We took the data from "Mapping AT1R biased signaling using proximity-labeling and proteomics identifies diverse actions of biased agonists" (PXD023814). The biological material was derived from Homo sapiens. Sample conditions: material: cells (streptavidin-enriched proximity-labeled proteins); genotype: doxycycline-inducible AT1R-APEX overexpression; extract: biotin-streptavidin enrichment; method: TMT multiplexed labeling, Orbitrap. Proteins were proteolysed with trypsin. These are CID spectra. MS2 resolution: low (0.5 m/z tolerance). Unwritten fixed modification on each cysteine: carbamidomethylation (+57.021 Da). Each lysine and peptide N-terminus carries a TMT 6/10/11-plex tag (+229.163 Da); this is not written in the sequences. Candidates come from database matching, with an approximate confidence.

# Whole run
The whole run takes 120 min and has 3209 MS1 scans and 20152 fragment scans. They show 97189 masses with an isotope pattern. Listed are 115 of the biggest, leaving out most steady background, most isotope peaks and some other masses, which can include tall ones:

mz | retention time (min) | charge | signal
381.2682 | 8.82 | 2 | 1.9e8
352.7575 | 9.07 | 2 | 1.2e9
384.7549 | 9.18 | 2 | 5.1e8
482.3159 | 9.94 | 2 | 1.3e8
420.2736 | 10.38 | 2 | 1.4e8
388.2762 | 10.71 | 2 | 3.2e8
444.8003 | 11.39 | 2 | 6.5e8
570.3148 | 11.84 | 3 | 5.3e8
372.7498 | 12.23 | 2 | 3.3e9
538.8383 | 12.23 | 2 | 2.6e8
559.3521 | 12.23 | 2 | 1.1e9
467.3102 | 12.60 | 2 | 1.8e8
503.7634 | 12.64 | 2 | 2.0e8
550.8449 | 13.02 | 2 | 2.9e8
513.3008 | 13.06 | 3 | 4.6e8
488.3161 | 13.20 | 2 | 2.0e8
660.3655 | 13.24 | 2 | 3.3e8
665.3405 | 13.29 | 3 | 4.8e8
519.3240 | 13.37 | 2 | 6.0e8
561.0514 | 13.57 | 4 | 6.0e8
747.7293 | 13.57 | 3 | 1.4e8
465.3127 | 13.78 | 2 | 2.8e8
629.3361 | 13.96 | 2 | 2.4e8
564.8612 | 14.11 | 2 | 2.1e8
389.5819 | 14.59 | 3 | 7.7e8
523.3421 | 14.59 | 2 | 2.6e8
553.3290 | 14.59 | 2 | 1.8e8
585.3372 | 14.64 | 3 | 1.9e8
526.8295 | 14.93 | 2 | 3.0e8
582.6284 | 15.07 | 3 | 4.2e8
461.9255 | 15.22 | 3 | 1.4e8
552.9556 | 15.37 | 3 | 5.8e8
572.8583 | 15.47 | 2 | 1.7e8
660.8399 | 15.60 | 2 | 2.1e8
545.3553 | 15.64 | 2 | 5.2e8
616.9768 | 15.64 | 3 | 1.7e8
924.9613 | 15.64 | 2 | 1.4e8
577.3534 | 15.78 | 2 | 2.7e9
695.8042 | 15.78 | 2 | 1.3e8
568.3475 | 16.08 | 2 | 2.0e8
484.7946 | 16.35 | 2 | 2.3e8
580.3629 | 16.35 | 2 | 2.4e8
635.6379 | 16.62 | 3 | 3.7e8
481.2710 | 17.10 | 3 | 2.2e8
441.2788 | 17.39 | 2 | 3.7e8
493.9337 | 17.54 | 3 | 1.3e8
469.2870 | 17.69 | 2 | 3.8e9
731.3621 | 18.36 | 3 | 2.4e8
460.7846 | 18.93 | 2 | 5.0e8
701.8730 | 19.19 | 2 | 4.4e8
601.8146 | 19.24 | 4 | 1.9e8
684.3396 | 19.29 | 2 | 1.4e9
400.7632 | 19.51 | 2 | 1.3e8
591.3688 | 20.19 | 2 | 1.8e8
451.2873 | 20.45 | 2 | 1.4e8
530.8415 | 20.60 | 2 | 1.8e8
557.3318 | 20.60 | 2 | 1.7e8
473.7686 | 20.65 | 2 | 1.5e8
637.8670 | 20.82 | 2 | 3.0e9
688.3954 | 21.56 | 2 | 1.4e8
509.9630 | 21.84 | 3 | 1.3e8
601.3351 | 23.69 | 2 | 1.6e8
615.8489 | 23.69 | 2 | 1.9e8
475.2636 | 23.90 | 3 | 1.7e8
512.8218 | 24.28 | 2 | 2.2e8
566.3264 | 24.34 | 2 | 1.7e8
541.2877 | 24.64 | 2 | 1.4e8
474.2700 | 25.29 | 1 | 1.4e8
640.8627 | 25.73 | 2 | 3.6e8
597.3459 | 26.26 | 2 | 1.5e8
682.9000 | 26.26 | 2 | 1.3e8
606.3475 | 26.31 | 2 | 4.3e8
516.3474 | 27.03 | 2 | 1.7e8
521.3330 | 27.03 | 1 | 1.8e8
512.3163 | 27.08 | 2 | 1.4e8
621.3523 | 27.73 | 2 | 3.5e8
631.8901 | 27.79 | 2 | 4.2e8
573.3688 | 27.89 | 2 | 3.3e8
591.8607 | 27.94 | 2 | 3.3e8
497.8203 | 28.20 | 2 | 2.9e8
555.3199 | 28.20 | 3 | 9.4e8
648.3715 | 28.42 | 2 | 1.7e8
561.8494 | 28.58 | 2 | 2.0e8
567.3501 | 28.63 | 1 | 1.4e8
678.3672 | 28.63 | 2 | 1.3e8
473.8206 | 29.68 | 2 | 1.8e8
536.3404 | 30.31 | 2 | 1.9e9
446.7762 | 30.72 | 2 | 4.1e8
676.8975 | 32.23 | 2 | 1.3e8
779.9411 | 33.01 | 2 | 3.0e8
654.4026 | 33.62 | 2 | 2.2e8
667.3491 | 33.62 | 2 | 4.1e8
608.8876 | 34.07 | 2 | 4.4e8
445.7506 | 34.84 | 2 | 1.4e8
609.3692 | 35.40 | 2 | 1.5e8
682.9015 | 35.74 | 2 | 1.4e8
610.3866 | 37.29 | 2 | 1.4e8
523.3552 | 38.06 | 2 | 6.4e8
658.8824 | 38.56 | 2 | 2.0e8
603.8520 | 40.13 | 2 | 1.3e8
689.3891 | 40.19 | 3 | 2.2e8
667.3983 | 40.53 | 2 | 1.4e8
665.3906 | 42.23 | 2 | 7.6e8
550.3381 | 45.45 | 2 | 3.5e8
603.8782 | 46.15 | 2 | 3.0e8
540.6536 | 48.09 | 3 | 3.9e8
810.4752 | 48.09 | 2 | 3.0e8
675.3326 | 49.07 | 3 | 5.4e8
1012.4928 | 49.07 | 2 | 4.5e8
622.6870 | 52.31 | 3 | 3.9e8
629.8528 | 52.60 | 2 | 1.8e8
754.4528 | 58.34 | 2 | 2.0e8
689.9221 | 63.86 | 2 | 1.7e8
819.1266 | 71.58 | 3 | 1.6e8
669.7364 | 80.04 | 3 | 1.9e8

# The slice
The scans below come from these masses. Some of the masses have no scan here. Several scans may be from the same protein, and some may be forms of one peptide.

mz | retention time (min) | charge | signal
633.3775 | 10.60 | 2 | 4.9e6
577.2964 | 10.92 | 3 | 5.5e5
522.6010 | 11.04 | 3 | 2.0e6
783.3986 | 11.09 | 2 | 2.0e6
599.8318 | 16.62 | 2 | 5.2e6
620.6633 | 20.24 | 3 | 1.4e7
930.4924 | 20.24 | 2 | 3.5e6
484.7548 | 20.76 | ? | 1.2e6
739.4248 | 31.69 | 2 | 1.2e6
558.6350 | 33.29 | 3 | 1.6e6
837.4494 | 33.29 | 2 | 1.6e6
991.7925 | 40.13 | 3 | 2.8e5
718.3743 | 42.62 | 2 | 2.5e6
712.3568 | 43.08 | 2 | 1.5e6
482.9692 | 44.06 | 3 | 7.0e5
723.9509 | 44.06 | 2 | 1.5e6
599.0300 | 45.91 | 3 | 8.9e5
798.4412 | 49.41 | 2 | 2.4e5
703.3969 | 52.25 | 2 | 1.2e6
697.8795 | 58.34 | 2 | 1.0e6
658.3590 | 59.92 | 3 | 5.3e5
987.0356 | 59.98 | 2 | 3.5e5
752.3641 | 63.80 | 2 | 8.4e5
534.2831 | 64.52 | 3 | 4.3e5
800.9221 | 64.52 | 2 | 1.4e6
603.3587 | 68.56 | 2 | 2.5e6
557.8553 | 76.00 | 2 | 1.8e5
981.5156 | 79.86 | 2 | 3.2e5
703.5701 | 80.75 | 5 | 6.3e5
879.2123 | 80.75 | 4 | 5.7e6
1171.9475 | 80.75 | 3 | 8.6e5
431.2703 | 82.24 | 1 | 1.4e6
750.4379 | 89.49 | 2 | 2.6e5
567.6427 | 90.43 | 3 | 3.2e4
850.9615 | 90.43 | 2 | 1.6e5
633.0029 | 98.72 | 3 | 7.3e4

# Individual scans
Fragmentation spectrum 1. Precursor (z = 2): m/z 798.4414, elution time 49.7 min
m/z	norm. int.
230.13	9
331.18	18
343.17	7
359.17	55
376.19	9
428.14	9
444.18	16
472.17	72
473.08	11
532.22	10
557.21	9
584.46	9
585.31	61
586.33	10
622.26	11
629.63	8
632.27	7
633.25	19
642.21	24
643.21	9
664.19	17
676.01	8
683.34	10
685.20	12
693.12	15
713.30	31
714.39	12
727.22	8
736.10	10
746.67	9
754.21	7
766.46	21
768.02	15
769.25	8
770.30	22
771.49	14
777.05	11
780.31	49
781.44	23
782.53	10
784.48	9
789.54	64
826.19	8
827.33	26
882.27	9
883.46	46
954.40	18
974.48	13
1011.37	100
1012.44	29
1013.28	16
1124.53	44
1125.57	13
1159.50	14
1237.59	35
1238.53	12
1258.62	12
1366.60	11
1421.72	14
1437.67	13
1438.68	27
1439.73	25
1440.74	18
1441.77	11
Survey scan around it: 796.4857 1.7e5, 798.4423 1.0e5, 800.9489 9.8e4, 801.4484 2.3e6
Annotation: 331.18 a1; 359.17 b1; 444.18 a2; 472.17 b2; 473.08 b2 iso1; 557.21 a3; 585.31 b3; 586.33 b3 iso1; 622.26 y5; 642.21 b4; 643.21 b4 iso1; 713.30 b5; 714.39 b5 iso1; 770.30 b6; 789.54 p-H2O++; 826.19 y7; 827.33 b7; 883.46 y8; 954.40 y9; 974.48 b8; 1011.37 y10; 1012.44 y10 iso1; 1124.53 y11; 1125.57 y11 iso1; 1159.50 b10; 1237.59 y12; 1238.53 y12 iso1; 1258.62 b11; 1421.72 b12
Call: ELIGAGGFGQVYR
Posterior probability: 99%
Source protein: Mitogen-activated protein kinase kinase kinase 21 (MAP3K21, Q5TCX8)

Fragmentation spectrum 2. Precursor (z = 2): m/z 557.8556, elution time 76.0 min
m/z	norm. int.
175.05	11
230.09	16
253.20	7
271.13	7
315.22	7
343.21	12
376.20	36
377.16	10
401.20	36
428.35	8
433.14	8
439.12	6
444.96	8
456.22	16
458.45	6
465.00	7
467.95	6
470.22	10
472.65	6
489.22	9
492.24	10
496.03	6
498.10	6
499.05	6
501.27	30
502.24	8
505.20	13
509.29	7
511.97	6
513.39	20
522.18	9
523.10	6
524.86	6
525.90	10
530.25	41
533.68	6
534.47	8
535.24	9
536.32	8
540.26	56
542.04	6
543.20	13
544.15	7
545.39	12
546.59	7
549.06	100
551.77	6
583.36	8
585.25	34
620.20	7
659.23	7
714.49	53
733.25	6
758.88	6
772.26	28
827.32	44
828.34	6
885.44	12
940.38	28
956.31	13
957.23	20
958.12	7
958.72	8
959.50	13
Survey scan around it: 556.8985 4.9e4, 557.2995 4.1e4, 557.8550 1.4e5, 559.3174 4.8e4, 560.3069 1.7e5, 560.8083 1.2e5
Annotation: 175.05 y1; 271.13 y2-NH3; 315.22 a1; 343.21 b1; 401.20 y3; 428.35 a2; 456.22 b2; 530.25 y4; 549.06 p-H2O++; 585.25 b3; 659.23 y5; 714.49 b4; 772.26 y6; 827.32 b5; 828.34 b5 iso1; 940.38 b6
Call: ILEELLR
Posterior probability: 80%
Could also be: LLEELLR (confidence 10%)
Source protein: Protein O-mannosyl-transferase TMTC3 (TMTC3, Q6ZXV5) (or a close relative)

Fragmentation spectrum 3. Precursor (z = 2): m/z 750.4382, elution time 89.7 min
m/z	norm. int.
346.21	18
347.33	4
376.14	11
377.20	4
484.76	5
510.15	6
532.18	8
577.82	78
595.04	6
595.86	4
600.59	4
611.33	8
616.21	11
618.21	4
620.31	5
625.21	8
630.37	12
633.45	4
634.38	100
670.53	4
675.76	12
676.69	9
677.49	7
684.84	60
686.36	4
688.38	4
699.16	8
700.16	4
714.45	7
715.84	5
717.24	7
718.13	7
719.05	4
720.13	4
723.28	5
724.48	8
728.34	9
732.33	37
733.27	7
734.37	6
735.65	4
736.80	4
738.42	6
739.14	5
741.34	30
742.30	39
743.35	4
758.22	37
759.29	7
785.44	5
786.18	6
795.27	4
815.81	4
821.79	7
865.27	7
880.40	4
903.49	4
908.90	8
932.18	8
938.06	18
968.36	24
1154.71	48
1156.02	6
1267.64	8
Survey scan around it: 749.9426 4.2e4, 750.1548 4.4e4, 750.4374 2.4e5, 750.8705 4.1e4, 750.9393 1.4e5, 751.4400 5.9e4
Annotation: 346.21 y3; 532.18 y4; 630.37 b4; 724.48 y6-H2O; 741.34 p-H2O++; 742.30 y6; 743.35 y6 iso1; 758.22 b5; 759.29 b5 iso1; 968.36 b7; 1154.71 b8; 1267.64 b9
Call: VETAQPLWITL
Posterior probability: 99%
Source protein: Capping protein-inhibiting regulator of actin dynamics (CRACD, Q6ZU35)

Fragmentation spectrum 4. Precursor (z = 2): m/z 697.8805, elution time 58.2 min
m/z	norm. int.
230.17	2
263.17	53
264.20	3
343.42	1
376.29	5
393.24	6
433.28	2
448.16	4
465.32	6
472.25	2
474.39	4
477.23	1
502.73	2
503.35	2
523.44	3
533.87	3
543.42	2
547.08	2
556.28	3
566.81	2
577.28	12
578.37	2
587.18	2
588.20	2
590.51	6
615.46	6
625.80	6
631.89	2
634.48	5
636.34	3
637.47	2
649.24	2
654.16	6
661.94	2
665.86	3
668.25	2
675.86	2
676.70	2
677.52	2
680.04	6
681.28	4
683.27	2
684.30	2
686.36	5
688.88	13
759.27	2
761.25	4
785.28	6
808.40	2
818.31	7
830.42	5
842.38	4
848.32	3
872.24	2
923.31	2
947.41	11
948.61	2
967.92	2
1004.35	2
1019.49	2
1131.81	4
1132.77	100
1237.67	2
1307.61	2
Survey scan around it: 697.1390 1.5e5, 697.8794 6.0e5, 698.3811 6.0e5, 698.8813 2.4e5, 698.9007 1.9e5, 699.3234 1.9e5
Annotation: 547.08 y5; 636.34 b4; 688.88 p-H2O++; 830.42 b6-H2O; 842.38 y8-H2O; 848.32 b6; 947.41 y9 or b7
Call: M(ox)ASTLVVADSR
Posterior probability: 45%
Could also be: SMHEFSAK (confidence 10%)
Source protein: Vascular endothelial growth factor receptor 1 (FLT1, P17948), if the peptide is right

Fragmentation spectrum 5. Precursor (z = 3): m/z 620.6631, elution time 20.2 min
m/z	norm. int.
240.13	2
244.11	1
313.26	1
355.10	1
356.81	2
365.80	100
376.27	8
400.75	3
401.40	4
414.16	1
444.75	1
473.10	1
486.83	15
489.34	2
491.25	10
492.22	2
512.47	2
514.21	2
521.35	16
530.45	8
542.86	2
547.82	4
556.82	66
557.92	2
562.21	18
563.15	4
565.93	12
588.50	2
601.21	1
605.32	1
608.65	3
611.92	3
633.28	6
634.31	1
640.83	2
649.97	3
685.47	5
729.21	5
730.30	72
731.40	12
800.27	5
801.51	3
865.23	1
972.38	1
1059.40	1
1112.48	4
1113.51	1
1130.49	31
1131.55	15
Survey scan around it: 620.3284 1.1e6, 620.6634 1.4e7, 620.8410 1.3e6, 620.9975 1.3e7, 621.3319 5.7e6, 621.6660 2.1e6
Annotation: 365.80 y5++; 376.27 y1; 401.40 y6++; 486.83 b7++; 491.25 y2; 492.22 y2 iso1; 521.35 b8-H2O++; 556.82 b9-H2O++; 562.21 y3; 563.15 y3 iso1; 565.93 b9++; 633.28 y4; 634.31 y4 iso1; 640.83 b11-H2O++; 649.97 b11++; 685.47 b12++; 729.21 b4; 730.30 y5; 731.40 y5 iso1; 800.27 b5; 972.38 b7; 1059.40 b8; 1112.48 b9-H2O; 1113.51 b9-H2O iso1; 1130.49 b9
Call: EELQAN(deam)GSAPAADK
Posterior probability: 99%
Source protein: Myristoylated alanine-rich C-kinase substrate (MARCKS, P29966)

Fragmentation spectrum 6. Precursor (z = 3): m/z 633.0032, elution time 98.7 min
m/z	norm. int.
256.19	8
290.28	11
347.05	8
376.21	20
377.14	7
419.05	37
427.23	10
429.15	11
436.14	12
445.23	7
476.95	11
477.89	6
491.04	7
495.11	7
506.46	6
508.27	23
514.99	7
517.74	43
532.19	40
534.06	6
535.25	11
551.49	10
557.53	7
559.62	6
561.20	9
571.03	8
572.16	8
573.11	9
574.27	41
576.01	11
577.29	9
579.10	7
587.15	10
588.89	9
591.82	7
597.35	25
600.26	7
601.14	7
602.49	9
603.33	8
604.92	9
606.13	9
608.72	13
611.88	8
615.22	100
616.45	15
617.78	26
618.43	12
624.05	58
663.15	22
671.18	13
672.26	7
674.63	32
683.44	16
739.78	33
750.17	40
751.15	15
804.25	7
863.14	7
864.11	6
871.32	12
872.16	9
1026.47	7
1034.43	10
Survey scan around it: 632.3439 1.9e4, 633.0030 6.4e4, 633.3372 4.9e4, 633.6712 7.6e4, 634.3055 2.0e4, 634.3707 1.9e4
Annotation: 419.05 y3; 427.23 b7-H2O++; 436.14 b7++; 517.74 b8++; 532.19 y4; 574.27 b9++; 608.72 b10-H2O++; 617.78 b10++; 663.15 y5; 671.18 b5; 683.44 b11++; 739.78 b12++; 750.17 y6; 751.15 y6 iso1; 804.25 b13++; 863.14 y7; 871.32 b7; 872.16 b7 iso1; 1026.47 y8; 1034.43 b8
Call: SAALVAEYLSMLEDR
Posterior probability: 99%
Source protein: Dedicator of cytokinesis protein 7 (DOCK7, Q96N67)

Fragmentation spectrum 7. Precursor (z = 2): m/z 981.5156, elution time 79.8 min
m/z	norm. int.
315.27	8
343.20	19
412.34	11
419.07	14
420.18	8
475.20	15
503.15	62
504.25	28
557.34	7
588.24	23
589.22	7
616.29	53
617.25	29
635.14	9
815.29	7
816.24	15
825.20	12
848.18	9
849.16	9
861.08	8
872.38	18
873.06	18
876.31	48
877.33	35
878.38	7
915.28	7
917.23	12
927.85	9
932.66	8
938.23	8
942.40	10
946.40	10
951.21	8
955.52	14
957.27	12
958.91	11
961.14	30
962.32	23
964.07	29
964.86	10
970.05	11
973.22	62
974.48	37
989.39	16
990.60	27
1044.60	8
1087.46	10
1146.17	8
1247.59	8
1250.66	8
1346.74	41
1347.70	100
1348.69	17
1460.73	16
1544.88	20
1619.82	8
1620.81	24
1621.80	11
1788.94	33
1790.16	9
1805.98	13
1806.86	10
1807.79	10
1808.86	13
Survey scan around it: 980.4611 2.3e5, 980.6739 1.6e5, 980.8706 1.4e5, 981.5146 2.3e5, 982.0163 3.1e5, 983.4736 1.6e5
Annotation: 315.27 a1; 343.20 b1; 419.07 y3; 475.20 a2; 503.15 b2; 504.25 b2 iso1; 588.24 a3; 616.29 b3; 635.14 y5; 876.31 y7 or b5; 973.22 y8; 989.39 b6; 1346.74 y11; 1619.82 y13
Call: LCLPYIPQLTDEDR
Posterior probability: 99%
Source protein: Protein EFR3 homolog B (EFR3B, Q9Y2G0)

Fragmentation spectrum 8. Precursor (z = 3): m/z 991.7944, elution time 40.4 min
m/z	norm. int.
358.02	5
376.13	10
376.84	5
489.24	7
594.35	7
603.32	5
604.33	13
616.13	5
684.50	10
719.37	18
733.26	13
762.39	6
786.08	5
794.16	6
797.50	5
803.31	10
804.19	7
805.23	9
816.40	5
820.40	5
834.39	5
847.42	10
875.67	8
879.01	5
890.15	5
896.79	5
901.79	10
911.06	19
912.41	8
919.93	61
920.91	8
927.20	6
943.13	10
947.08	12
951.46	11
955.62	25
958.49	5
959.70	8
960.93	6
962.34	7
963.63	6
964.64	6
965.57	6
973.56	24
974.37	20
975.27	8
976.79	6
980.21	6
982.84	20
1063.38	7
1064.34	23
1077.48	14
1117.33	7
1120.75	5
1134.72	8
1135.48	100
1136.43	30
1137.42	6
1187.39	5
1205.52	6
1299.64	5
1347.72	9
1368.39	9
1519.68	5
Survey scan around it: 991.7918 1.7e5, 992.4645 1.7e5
Annotation: 376.13 y1; 489.24 y2; 603.32 y8++; 604.33 y3 or b3; 719.37 y4; 733.26 b4; 803.31 b13++ or b5-NH3; 820.40 b5; 847.42 y5; 911.06 y14-H2O++; 919.93 y14++; 955.62 y15++; 962.34 y6; 1064.34 b7 or b17++; 1077.48 y7; 1135.48 b8; 1136.43 b8 iso1; 1205.52 y8; 1347.72 b10
Call: QVFESDEAPDGNSYQDDQDDLK
Posterior probability: 99%
Source protein: Dedicator of cytokinesis protein 7 (DOCK7, Q96N67)

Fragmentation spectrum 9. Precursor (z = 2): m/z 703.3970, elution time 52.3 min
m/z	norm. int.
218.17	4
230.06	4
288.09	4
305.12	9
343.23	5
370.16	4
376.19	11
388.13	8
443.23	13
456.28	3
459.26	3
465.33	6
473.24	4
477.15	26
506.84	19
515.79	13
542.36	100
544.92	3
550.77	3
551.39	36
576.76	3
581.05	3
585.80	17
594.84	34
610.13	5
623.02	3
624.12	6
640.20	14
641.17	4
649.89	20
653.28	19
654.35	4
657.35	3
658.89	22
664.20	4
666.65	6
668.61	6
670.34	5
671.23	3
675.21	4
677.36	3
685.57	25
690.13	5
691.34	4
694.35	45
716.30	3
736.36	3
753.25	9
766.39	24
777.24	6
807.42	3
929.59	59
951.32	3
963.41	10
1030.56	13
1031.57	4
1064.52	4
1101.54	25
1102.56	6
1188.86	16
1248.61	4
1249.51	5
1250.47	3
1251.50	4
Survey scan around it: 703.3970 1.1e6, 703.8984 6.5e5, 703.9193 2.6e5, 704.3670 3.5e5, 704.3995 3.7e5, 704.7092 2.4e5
Annotation: 218.17 y2; 288.09 y3-NH3; 305.12 y3; 376.19 y4; 443.23 b2; 477.15 y5; 640.20 y6; 641.17 y6 iso1; 653.28 b4; 654.35 b4 iso1; 694.35 p-H2O++; 736.36 y7-NH3; 753.25 y7; 766.39 b5; 929.59 b6; 963.41 y9; 1030.56 b7; 1031.57 b7 iso1; 1101.54 b8; 1102.56 b8 iso1
Call: NVPILYTASQA
Posterior probability: 99%
Source protein: Catenin alpha-1 (CTNNA1, P35221)

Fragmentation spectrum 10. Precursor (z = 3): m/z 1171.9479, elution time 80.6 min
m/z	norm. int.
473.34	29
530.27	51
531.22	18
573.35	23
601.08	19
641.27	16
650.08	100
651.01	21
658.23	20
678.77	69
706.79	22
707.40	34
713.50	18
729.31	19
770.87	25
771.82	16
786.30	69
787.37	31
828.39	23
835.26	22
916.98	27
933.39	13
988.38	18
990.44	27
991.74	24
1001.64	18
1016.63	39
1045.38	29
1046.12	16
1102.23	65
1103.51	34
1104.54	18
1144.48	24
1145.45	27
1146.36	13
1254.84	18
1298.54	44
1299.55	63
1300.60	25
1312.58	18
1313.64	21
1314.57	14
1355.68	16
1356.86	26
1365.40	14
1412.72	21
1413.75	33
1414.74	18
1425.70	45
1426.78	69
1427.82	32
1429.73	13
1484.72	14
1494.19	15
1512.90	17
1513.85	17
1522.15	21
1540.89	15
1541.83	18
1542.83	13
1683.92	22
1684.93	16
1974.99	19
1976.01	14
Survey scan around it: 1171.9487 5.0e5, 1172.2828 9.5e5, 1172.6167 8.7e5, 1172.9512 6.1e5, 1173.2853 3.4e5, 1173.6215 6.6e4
Annotation: 473.34 y2; 530.27 y3; 531.22 y3 iso1; 601.08 b3 or y11++; 641.27 y4-NH3; 650.08 y12++; 658.23 y4; 678.77 y13++; 706.79 y14++; 713.50 b10++; 729.31 y5 or b4; 770.87 y16++; 786.30 y6; 787.37 y6 iso1; 828.39 b5; 835.26 y17++; 933.39 y7; 988.38 b6; 990.44 y8; 1001.64 y20++; 1045.38 y21++; 1144.48 y10; 1298.54 y12; 1312.58 b9; 1355.68 y13; 1412.72 y14; 1425.70 b10; 1484.72 a11; 1522.15 y29++
Call: ELEQVCNPIISGLYQGAGGPGPGGFGAQGPK
Posterior probability: 99%
Source protein: Heat shock 70 kDa protein 1A (HSPA1A, P0DMV8)

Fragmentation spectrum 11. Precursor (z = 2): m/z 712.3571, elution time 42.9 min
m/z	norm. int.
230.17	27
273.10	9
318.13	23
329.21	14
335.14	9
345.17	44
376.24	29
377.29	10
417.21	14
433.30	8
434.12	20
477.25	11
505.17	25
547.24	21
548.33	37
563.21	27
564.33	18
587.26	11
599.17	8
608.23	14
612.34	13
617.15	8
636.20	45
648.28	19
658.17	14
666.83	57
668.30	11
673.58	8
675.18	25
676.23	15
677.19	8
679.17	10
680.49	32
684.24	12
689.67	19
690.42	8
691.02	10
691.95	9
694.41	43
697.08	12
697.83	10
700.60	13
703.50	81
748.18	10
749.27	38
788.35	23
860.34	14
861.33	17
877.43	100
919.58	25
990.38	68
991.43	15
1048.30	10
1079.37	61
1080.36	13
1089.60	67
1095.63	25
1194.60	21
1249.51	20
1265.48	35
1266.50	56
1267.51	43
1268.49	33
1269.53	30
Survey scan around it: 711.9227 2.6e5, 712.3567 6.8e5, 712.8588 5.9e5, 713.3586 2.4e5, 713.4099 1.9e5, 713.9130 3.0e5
Annotation: 318.13 y2-NH3; 335.14 y2; 345.17 b1; 417.21 y3-NH3; 434.12 y3; 477.25 a2; 505.17 b2; 547.24 y4; 608.23 a3; 636.20 b3; 675.18 y5; 703.50 p-H2O++; 749.27 b4; 788.35 y6; 860.34 b5-NH3; 877.43 b5; 919.58 y7; 990.38 b6; 991.43 b6 iso1; 1079.37 y8; 1080.36 y8 iso1; 1089.60 b7; 1249.51 b8
Call: DCMLQIVCR
Posterior probability: 99%
Source protein: Pleckstrin homology domain-containing family B member 2 (PLEKHB2, Q96CS7)

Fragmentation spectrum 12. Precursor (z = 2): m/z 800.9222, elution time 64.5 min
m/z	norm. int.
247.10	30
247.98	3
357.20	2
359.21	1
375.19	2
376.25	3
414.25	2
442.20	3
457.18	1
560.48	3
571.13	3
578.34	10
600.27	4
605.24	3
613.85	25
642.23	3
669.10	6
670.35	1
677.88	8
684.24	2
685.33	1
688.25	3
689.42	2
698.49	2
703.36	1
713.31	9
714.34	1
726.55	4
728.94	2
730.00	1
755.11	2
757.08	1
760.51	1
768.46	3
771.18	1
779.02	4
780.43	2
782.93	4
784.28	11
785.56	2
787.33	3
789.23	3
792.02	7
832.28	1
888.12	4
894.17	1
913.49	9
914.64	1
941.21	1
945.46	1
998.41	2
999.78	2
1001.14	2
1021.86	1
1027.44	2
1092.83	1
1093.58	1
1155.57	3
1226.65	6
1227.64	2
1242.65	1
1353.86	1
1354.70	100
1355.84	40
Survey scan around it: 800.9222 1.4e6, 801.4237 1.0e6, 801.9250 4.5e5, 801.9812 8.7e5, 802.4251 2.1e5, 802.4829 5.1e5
Annotation: 247.10 y2; 375.19 y3; 414.25 b2; 600.27 b3; 688.25 y6; 713.31 b4; 714.34 b4 iso1; 784.28 b5; 792.02 p-H2O++; 913.49 b6; 914.64 b6 iso1; 1027.44 b7; 1155.57 b8; 1226.65 b9; 1227.64 b9 iso1; 1354.70 b10; 1355.84 b10 iso1
Call: ALWLAENQAQPM
Posterior probability: 99%
Source protein: Protein scribble homolog (SCRIB, Q14160)

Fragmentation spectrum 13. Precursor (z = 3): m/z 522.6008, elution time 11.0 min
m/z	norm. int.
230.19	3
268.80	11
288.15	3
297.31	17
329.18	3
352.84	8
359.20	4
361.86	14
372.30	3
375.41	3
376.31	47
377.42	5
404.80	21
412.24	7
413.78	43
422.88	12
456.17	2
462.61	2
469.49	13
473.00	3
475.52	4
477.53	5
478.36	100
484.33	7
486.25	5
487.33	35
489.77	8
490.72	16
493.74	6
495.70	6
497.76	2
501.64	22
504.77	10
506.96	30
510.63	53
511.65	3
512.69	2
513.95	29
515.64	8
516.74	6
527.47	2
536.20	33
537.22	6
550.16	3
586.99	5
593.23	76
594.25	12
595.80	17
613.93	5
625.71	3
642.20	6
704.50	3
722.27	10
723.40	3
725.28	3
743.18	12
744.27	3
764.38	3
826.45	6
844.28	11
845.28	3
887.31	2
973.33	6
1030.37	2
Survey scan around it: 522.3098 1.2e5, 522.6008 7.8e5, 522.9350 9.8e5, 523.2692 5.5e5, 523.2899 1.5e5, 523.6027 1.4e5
Annotation: 268.80 y2++; 297.31 y3++; 361.86 y4++; 372.30 b5++; 376.31 y1; 377.42 y1 iso1; 412.24 y5++; 413.78 b6-H2O++; 422.88 b6++; 456.17 b2; 462.61 y6++; 478.36 b7-H2O++; 487.33 b7++; 515.64 b8++; 536.20 y2; 537.22 y2 iso1; 593.23 y3; 594.25 y3 iso1; 642.20 b4; 722.27 y4; 723.40 y4 iso1; 725.28 b5-H2O; 743.18 b5; 744.27 b5 iso1; 844.28 b6; 845.28 b6 iso1; 973.33 b7; 1030.37 b8
Call: EPADTTEGCK
Posterior probability: 99%
Source protein: Capping protein-inhibiting regulator of actin dynamics (CRACD, Q6ZU35)

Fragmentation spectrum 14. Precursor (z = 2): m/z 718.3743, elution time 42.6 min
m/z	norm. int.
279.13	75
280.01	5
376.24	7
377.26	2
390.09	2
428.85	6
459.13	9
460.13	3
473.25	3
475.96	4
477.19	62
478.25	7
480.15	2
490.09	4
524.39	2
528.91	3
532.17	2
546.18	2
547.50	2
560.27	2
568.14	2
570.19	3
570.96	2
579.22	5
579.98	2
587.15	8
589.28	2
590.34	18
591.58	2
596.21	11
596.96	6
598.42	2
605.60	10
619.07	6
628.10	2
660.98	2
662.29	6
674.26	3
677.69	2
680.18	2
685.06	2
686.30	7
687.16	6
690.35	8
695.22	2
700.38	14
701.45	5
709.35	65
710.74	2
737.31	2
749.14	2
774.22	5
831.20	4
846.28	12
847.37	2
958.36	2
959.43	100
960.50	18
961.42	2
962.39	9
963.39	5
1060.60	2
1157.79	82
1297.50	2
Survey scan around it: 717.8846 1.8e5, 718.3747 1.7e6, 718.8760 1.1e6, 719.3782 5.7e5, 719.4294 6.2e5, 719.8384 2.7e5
Annotation: 279.13 y2; 459.13 y4-H2O; 460.13 y4-H2O iso1; 477.19 y4; 478.25 y4 iso1; 587.15 y5-H2O; 590.34 b3; 605.60 y5; 662.29 y6; 709.35 p-H2O++; 774.22 b5; 846.28 y8; 847.37 y8 iso1; 959.43 b7; 1157.79 b9
Call: FVNPSGQPTPY
Posterior probability: 99%
Source protein: Roundabout homolog 1 (ROBO1, Q9Y6N7)

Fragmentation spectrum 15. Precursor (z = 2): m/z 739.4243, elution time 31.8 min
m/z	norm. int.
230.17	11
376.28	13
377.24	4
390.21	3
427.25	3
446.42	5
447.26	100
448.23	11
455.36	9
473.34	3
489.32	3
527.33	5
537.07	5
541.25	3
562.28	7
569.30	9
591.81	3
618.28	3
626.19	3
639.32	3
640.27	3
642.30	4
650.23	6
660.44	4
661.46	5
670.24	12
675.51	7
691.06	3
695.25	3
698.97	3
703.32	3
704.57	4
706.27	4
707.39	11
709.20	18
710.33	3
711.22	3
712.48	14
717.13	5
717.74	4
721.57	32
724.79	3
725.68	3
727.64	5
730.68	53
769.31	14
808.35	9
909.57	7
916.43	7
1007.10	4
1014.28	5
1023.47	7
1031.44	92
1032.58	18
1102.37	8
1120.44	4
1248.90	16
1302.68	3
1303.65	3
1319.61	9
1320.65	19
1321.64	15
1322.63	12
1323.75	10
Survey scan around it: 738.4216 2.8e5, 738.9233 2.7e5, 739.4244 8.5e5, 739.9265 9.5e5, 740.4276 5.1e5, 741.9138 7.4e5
Annotation: 376.28 y1; 377.24 y1 iso1; 427.25 a2; 447.26 y2; 448.23 y2 iso1; 455.36 b2 or y6++; 541.25 a3; 562.28 y3; 569.30 b3; 642.30 a4; 670.24 b4; 709.20 y4; 710.33 y4 iso1; 730.68 p-H2O++; 769.31 b5; 808.35 y5; 909.57 y6; 916.43 b6; 1014.28 b7-NH3; 1023.47 y7; 1031.44 b7; 1032.58 b7 iso1; 1102.37 b8
Call: PQNTVFDAK
Posterior probability: 99%
Source protein: Heat shock 70 kDa protein 1A (HSPA1A, P0DMV8) (or a close relative)

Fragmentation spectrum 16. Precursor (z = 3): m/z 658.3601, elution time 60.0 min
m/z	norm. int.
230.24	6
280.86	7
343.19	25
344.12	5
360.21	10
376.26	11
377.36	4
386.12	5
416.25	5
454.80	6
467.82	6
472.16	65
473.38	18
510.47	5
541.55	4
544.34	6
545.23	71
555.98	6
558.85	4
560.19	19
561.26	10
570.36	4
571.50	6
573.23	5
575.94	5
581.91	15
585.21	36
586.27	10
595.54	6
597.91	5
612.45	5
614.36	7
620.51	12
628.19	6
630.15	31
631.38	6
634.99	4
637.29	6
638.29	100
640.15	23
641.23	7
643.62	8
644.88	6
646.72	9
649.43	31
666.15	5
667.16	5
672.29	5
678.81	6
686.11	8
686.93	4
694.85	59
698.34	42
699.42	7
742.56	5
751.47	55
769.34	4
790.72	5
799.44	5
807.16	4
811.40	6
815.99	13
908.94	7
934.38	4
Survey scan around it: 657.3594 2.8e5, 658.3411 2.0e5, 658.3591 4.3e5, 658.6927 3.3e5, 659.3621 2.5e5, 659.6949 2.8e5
Annotation: 343.19 y3; 386.12 b2; 472.16 y4; 555.98 y10++; 581.91 b9++; 585.21 y5; 586.27 y5 iso1; 638.29 b10++; 686.11 b11-H2O++; 694.85 b11++; 698.34 y6; 699.42 y6 iso1; 811.40 y7; 815.99 b13++; 934.38 b7
Call: GVSFDQANNLLIEPAR
Posterior probability: 99%
Source protein: Protein scribble homolog (SCRIB, Q14160)

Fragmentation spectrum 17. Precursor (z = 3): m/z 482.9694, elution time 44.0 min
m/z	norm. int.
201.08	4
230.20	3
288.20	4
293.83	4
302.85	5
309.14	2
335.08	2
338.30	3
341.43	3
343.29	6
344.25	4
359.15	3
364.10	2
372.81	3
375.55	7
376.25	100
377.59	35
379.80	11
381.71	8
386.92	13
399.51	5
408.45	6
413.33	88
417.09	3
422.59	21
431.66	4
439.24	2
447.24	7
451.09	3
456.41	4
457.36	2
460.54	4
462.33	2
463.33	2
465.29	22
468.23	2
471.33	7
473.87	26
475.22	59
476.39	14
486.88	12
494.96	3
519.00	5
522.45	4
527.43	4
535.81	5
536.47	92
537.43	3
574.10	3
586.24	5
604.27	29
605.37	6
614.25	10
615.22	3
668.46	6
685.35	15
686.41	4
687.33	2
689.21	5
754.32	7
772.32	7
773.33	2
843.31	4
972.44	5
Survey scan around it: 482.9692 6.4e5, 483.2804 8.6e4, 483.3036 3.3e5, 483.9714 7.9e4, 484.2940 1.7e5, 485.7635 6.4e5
Annotation: 376.25 y1; 377.59 b6-H2O++; 381.71 y5++; 386.92 b6++; 413.33 b7-H2O++; 422.59 b7++; 473.87 y7++; 475.22 y2; 476.39 y2 iso1; 486.88 b8++; 536.47 b9++; 604.27 y3; 605.37 y3 iso1; 614.25 b4; 615.22 b4 iso1; 685.35 b5; 686.41 b5 iso1; 772.32 b6; 773.33 b6 iso1; 843.31 b7; 972.44 b8
Call: ISAIASAEVK
Posterior probability: 99%
Source protein: Ras GTPase-activating protein 3 (RASA3, Q14644)

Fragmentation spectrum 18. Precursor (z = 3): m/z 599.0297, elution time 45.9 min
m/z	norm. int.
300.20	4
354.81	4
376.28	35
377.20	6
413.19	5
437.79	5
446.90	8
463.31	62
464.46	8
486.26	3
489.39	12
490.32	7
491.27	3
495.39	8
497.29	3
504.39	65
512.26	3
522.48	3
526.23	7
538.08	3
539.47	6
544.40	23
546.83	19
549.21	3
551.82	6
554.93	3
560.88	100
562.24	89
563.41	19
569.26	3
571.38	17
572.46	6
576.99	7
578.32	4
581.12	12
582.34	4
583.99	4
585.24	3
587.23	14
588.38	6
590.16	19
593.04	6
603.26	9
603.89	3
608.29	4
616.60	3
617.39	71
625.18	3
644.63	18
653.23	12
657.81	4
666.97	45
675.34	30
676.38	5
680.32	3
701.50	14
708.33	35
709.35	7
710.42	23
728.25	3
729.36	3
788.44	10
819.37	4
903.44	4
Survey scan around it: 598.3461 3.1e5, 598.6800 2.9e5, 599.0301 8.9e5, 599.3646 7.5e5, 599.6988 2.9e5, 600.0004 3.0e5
Annotation: 376.28 y1; 377.20 y1 iso1; 463.31 y2; 464.46 y2 iso1; 504.39 b7++; 544.40 y8++; 560.88 b8++; 562.24 y3; 563.41 y3 iso1; 571.38 b3; 572.46 b3 iso1; 617.39 b9++; 666.97 b10++; 675.34 y4; 676.38 y4 iso1; 701.50 b11-H2O++; 708.33 b4; 709.35 b4 iso1; 710.42 b11++; 788.44 y5; 903.44 y6
Call: IVEHPSDLIVSK
Posterior probability: 99%
Source protein: Roundabout homolog 1 (ROBO1, Q9Y6N7)

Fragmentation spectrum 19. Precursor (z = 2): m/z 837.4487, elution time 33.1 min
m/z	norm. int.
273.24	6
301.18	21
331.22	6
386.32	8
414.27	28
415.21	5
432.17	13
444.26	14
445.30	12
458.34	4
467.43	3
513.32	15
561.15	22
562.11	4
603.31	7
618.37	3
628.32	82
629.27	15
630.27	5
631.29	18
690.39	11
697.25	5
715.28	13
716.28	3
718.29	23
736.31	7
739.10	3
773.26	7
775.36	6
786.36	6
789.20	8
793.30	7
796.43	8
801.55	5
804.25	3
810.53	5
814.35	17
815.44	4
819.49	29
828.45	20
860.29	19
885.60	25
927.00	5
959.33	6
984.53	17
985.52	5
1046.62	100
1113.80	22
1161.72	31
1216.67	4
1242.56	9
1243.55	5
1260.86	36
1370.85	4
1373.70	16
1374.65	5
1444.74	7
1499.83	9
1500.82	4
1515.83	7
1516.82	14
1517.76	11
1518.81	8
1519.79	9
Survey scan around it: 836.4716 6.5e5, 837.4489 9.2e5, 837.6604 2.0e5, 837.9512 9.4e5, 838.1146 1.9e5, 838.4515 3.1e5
Annotation: 273.24 a1; 301.18 b1; 386.32 a2; 414.27 b2; 432.17 y3; 513.32 b3; 561.15 y4; 562.11 y4 iso1; 628.32 b4; 629.27 b4 iso1; 631.29 y11++; 690.39 y5; 697.25 b5-H2O; 715.28 b5; 716.28 b5 iso1; 789.20 y6; 796.43 b6-H2O; 814.35 b6; 815.44 b6 iso1; 828.45 p-H2O++; 860.29 y7; 885.60 b7; 959.33 y8; 984.53 b8; 985.52 b8 iso1; 1046.62 y9; 1113.80 b9; 1161.72 y10; 1242.56 b10; 1260.86 y11; 1370.85 b11; 1373.70 y12; 1374.65 y12 iso1; 1499.83 b12; 1500.82 b12 iso1
Call: AIVDSVAVEEQER
Posterior probability: 99%
Source protein: Protein EFR3 homolog B (EFR3B, Q9Y2G0)

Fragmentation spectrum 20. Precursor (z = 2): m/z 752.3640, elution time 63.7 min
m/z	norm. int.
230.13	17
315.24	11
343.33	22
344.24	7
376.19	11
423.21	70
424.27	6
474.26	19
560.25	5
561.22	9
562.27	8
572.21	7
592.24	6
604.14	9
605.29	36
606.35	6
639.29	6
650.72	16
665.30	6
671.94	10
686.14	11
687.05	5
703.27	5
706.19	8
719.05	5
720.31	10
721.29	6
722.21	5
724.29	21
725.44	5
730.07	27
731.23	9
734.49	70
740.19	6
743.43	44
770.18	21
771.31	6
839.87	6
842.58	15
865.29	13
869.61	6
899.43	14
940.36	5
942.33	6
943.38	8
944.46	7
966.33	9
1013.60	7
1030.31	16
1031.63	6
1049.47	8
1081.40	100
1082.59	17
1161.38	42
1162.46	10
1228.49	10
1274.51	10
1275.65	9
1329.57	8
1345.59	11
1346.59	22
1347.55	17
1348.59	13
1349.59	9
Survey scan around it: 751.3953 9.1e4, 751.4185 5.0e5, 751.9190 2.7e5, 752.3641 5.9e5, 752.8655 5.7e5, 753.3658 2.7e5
Annotation: 315.24 a1; 343.33 b1; 423.21 y3; 424.27 y3 iso1; 474.26 b2; 572.21 y9-H2O++; 605.29 b3; 606.35 b3 iso1; 639.29 y5; 706.19 a4; 734.49 b4; 743.43 p-H2O++; 770.18 y6; 771.31 y6 iso1; 865.29 b5; 899.43 y7; 966.33 b6; 1030.31 y8; 1081.40 b7; 1082.59 b7 iso1; 1161.38 y9; 1162.46 y9 iso1; 1228.49 b8; 1329.57 b9
Call: IMMEMTDFTR
Posterior probability: 99%
Source protein: Catenin alpha-1 (CTNNA1, P35221) (or a close relative)

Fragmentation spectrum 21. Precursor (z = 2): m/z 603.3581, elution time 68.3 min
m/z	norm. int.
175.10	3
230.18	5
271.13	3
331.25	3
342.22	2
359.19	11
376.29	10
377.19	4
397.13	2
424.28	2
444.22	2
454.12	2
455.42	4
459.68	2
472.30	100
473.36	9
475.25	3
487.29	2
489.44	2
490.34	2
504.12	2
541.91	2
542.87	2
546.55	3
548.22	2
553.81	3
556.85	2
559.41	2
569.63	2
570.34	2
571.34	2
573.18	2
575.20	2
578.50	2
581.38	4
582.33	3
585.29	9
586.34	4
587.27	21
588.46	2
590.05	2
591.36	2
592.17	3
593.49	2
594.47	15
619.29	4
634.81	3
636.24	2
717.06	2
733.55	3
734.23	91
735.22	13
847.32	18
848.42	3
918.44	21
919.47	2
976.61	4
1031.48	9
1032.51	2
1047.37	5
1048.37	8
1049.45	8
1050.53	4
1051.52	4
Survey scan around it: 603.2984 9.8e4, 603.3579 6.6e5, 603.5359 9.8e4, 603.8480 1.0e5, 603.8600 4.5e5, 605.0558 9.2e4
Annotation: 175.10 y1; 271.13 y2-NH3; 331.25 a1; 359.19 y3 or b1; 472.30 y4 or b2; 570.34 y5-NH3; 587.27 y5; 588.46 y5 iso1; 591.36 a3; 594.47 p-H2O++; 619.29 b3; 734.23 y6 or b4; 847.32 b5 or y7; 918.44 b6; 919.47 b6 iso1; 1031.48 b7; 1032.51 b7 iso1
Call: ELFDLALR
Posterior probability: 99%
Source protein: Cytoplasmic FMR1-interacting protein 2 (CYFIP2, Q96F07)

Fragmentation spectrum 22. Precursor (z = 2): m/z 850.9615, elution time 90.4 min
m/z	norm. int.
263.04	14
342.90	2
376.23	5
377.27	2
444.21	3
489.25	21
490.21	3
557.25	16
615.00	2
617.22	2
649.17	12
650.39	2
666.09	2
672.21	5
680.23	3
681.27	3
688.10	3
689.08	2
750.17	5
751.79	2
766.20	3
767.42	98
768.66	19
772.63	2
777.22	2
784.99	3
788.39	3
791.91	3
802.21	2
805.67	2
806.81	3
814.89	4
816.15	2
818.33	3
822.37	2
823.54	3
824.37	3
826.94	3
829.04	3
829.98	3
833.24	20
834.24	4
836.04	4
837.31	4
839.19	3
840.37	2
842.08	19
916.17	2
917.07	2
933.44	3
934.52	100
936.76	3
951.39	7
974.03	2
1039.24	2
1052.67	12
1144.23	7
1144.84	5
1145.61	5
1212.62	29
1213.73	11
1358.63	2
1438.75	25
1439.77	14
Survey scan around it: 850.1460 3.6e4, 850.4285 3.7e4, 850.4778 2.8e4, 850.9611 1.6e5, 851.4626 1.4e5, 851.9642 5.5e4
Annotation: 263.04 y2; 444.21 b2; 489.25 y4; 490.21 y4 iso1; 557.25 b3; 649.17 y5; 750.17 y6; 767.42 b5; 837.31 y7; 842.08 p-H2O++; 933.44 b7-H2O; 934.52 y8; 951.39 b7; 1052.67 b8; 1212.62 b9; 1213.73 b9 iso1; 1358.63 y12; 1438.75 b11; 1439.77 b11 iso1
Call: LTLPIPSTCPEPF
Posterior probability: 99%
Source protein: Mitogen-activated protein kinase kinase kinase 21 (MAP3K21, Q5TCX8) (or a close relative)

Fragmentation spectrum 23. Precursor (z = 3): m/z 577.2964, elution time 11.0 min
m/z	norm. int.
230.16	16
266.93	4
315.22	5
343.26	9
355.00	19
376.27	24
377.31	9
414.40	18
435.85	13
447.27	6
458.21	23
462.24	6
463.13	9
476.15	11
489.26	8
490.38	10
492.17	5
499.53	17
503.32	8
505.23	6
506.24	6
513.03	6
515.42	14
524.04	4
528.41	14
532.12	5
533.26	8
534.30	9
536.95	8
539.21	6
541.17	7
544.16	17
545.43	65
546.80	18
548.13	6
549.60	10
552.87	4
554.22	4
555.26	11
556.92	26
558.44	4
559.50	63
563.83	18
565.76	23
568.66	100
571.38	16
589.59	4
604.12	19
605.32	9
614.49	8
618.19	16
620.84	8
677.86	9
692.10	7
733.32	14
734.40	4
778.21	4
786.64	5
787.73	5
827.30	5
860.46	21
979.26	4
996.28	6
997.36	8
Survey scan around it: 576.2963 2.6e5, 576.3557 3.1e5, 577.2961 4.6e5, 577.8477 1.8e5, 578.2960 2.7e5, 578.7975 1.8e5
Annotation: 376.27 y1; 435.85 y5++; 490.38 y2 or b7-H2O++; 499.53 b7++; 503.32 b3; 556.92 y7++; 563.83 b8++; 571.38 p-H2O+++; 604.12 y3; 614.49 y8++; 618.19 b4; 620.84 b9++; 677.86 b10++; 733.32 y4; 734.40 y4 iso1; 860.46 b6; 997.36 b7
Call: ASDDLEHENNK
Posterior probability: 99%
Source protein: Isoform 4 of 1-phosphatidylinositol 4,5-bisphosphate phosphodiesterase beta-4 (PLCB4, Q15147-5)

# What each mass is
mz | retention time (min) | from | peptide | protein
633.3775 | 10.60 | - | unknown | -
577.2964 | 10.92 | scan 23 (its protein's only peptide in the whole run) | ASDDLEHENNK | PLCB4 (rests on one peptide)
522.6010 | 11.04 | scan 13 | EPADTTEGCK | CRACD
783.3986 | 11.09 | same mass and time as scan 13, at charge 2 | EPADTTEGCK | CRACD
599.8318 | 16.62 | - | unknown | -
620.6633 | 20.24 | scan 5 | EELQAN(deam)GSAPAADK | MARCKS
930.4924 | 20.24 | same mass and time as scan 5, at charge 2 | EELQAN(deam)GSAPAADK | MARCKS
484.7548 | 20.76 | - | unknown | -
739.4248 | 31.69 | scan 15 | PQNTVFDAK | HSPA1A (or a close relative)
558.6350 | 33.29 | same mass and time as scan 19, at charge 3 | AIVDSVAVEEQER | EFR3B
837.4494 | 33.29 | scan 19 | AIVDSVAVEEQER | EFR3B
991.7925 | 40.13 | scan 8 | QVFESDEAPDGNSYQDDQDDLK | DOCK7
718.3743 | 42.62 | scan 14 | FVNPSGQPTPY | ROBO1
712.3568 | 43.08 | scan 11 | DCMLQIVCR | PLEKHB2
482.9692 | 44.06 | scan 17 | ISAIASAEVK | RASA3
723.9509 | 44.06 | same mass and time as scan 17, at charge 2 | ISAIASAEVK | RASA3
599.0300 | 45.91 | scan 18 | IVEHPSDLIVSK | ROBO1
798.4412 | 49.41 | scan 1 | ELIGAGGFGQVYR | MAP3K21
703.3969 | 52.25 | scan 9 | NVPILYTASQA | CTNNA1
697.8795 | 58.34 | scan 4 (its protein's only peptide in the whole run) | M(ox)ASTLVVADSR (only a guess) | FLT1, if the peptide is right (rests on one peptide)
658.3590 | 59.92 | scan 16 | GVSFDQANNLLIEPAR | SCRIB
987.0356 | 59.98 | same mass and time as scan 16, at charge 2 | GVSFDQANNLLIEPAR | SCRIB
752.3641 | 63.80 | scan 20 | IMMEMTDFTR | CTNNA1 (or a close relative)
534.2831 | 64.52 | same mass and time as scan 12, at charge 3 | ALWLAENQAQPM | SCRIB
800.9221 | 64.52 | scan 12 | ALWLAENQAQPM | SCRIB
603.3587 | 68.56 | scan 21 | ELFDLALR | CYFIP2
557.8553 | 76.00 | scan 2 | ILEELLR (I or L uncertain) | TMTC3 (or a close relative)
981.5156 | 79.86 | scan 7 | LCLPYIPQLTDEDR | EFR3B
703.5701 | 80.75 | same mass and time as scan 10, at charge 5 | ELEQVCNPIISGLYQGAGGPGPGGFGAQGPK | HSPA1A
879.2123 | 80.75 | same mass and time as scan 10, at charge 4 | ELEQVCNPIISGLYQGAGGPGPGGFGAQGPK | HSPA1A
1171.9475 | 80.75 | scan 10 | ELEQVCNPIISGLYQGAGGPGPGGFGAQGPK | HSPA1A
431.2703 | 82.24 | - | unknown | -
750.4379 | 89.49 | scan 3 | VETAQPLWITL | CRACD
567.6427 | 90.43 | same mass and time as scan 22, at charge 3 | LTLPIPSTCPEPF | MAP3K21 (or a close relative)
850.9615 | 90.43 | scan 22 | LTLPIPSTCPEPF | MAP3K21 (or a close relative)
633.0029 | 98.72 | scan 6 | SAALVAEYLSMLEDR | DOCK7

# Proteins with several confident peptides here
- Scans 1 and 22: 2 peptides of Mitogen-activated protein kinase kinase kinase 21 (MAP3K21, Q5TCX8). These scans cover residues 128-140 and 361-373 of its 1036 residues. 1 of the peptides could also come from a close relative.
- Scans 3 and 13: 2 peptides of Capping protein-inhibiting regulator of actin dynamics (CRACD, Q6ZU35). These scans cover residues 781-790 and 1082-1092 of its 1233 residues.
- Scans 6 and 8: 2 peptides of Dedicator of cytokinesis protein 7 (DOCK7, Q96N67). These scans cover residues 156-177 and 1714-1728 of its 2140 residues.
- Scans 7 and 19: 2 peptides of Protein EFR3 homolog B (EFR3B, Q9Y2G0). These scans cover residues 674-687 and 729-741 of its 817 residues.
- Scans 9 and 20: 2 peptides of Catenin alpha-1 (CTNNA1, P35221). These scans cover residues 217-227 and 722-731 of its 906 residues. 1 of the peptides could also come from a close relative.
- Scans 10 and 15: 2 peptides of Heat shock 70 kDa protein 1A (HSPA1A, P0DMV8). These scans cover residues 63-71 and 598-628 of its 641 residues. 1 of the peptides could also come from a close relative.
- Scans 12 and 16: 2 peptides of Protein scribble homolog (SCRIB, Q14160). These scans cover residues 384-395 and 706-721 of its 1655 residues.
- Scans 14 and 18: 2 peptides of Roundabout homolog 1 (ROBO1, Q9Y6N7). These scans cover residues 70-81 and 1063-1073 of its 1651 residues.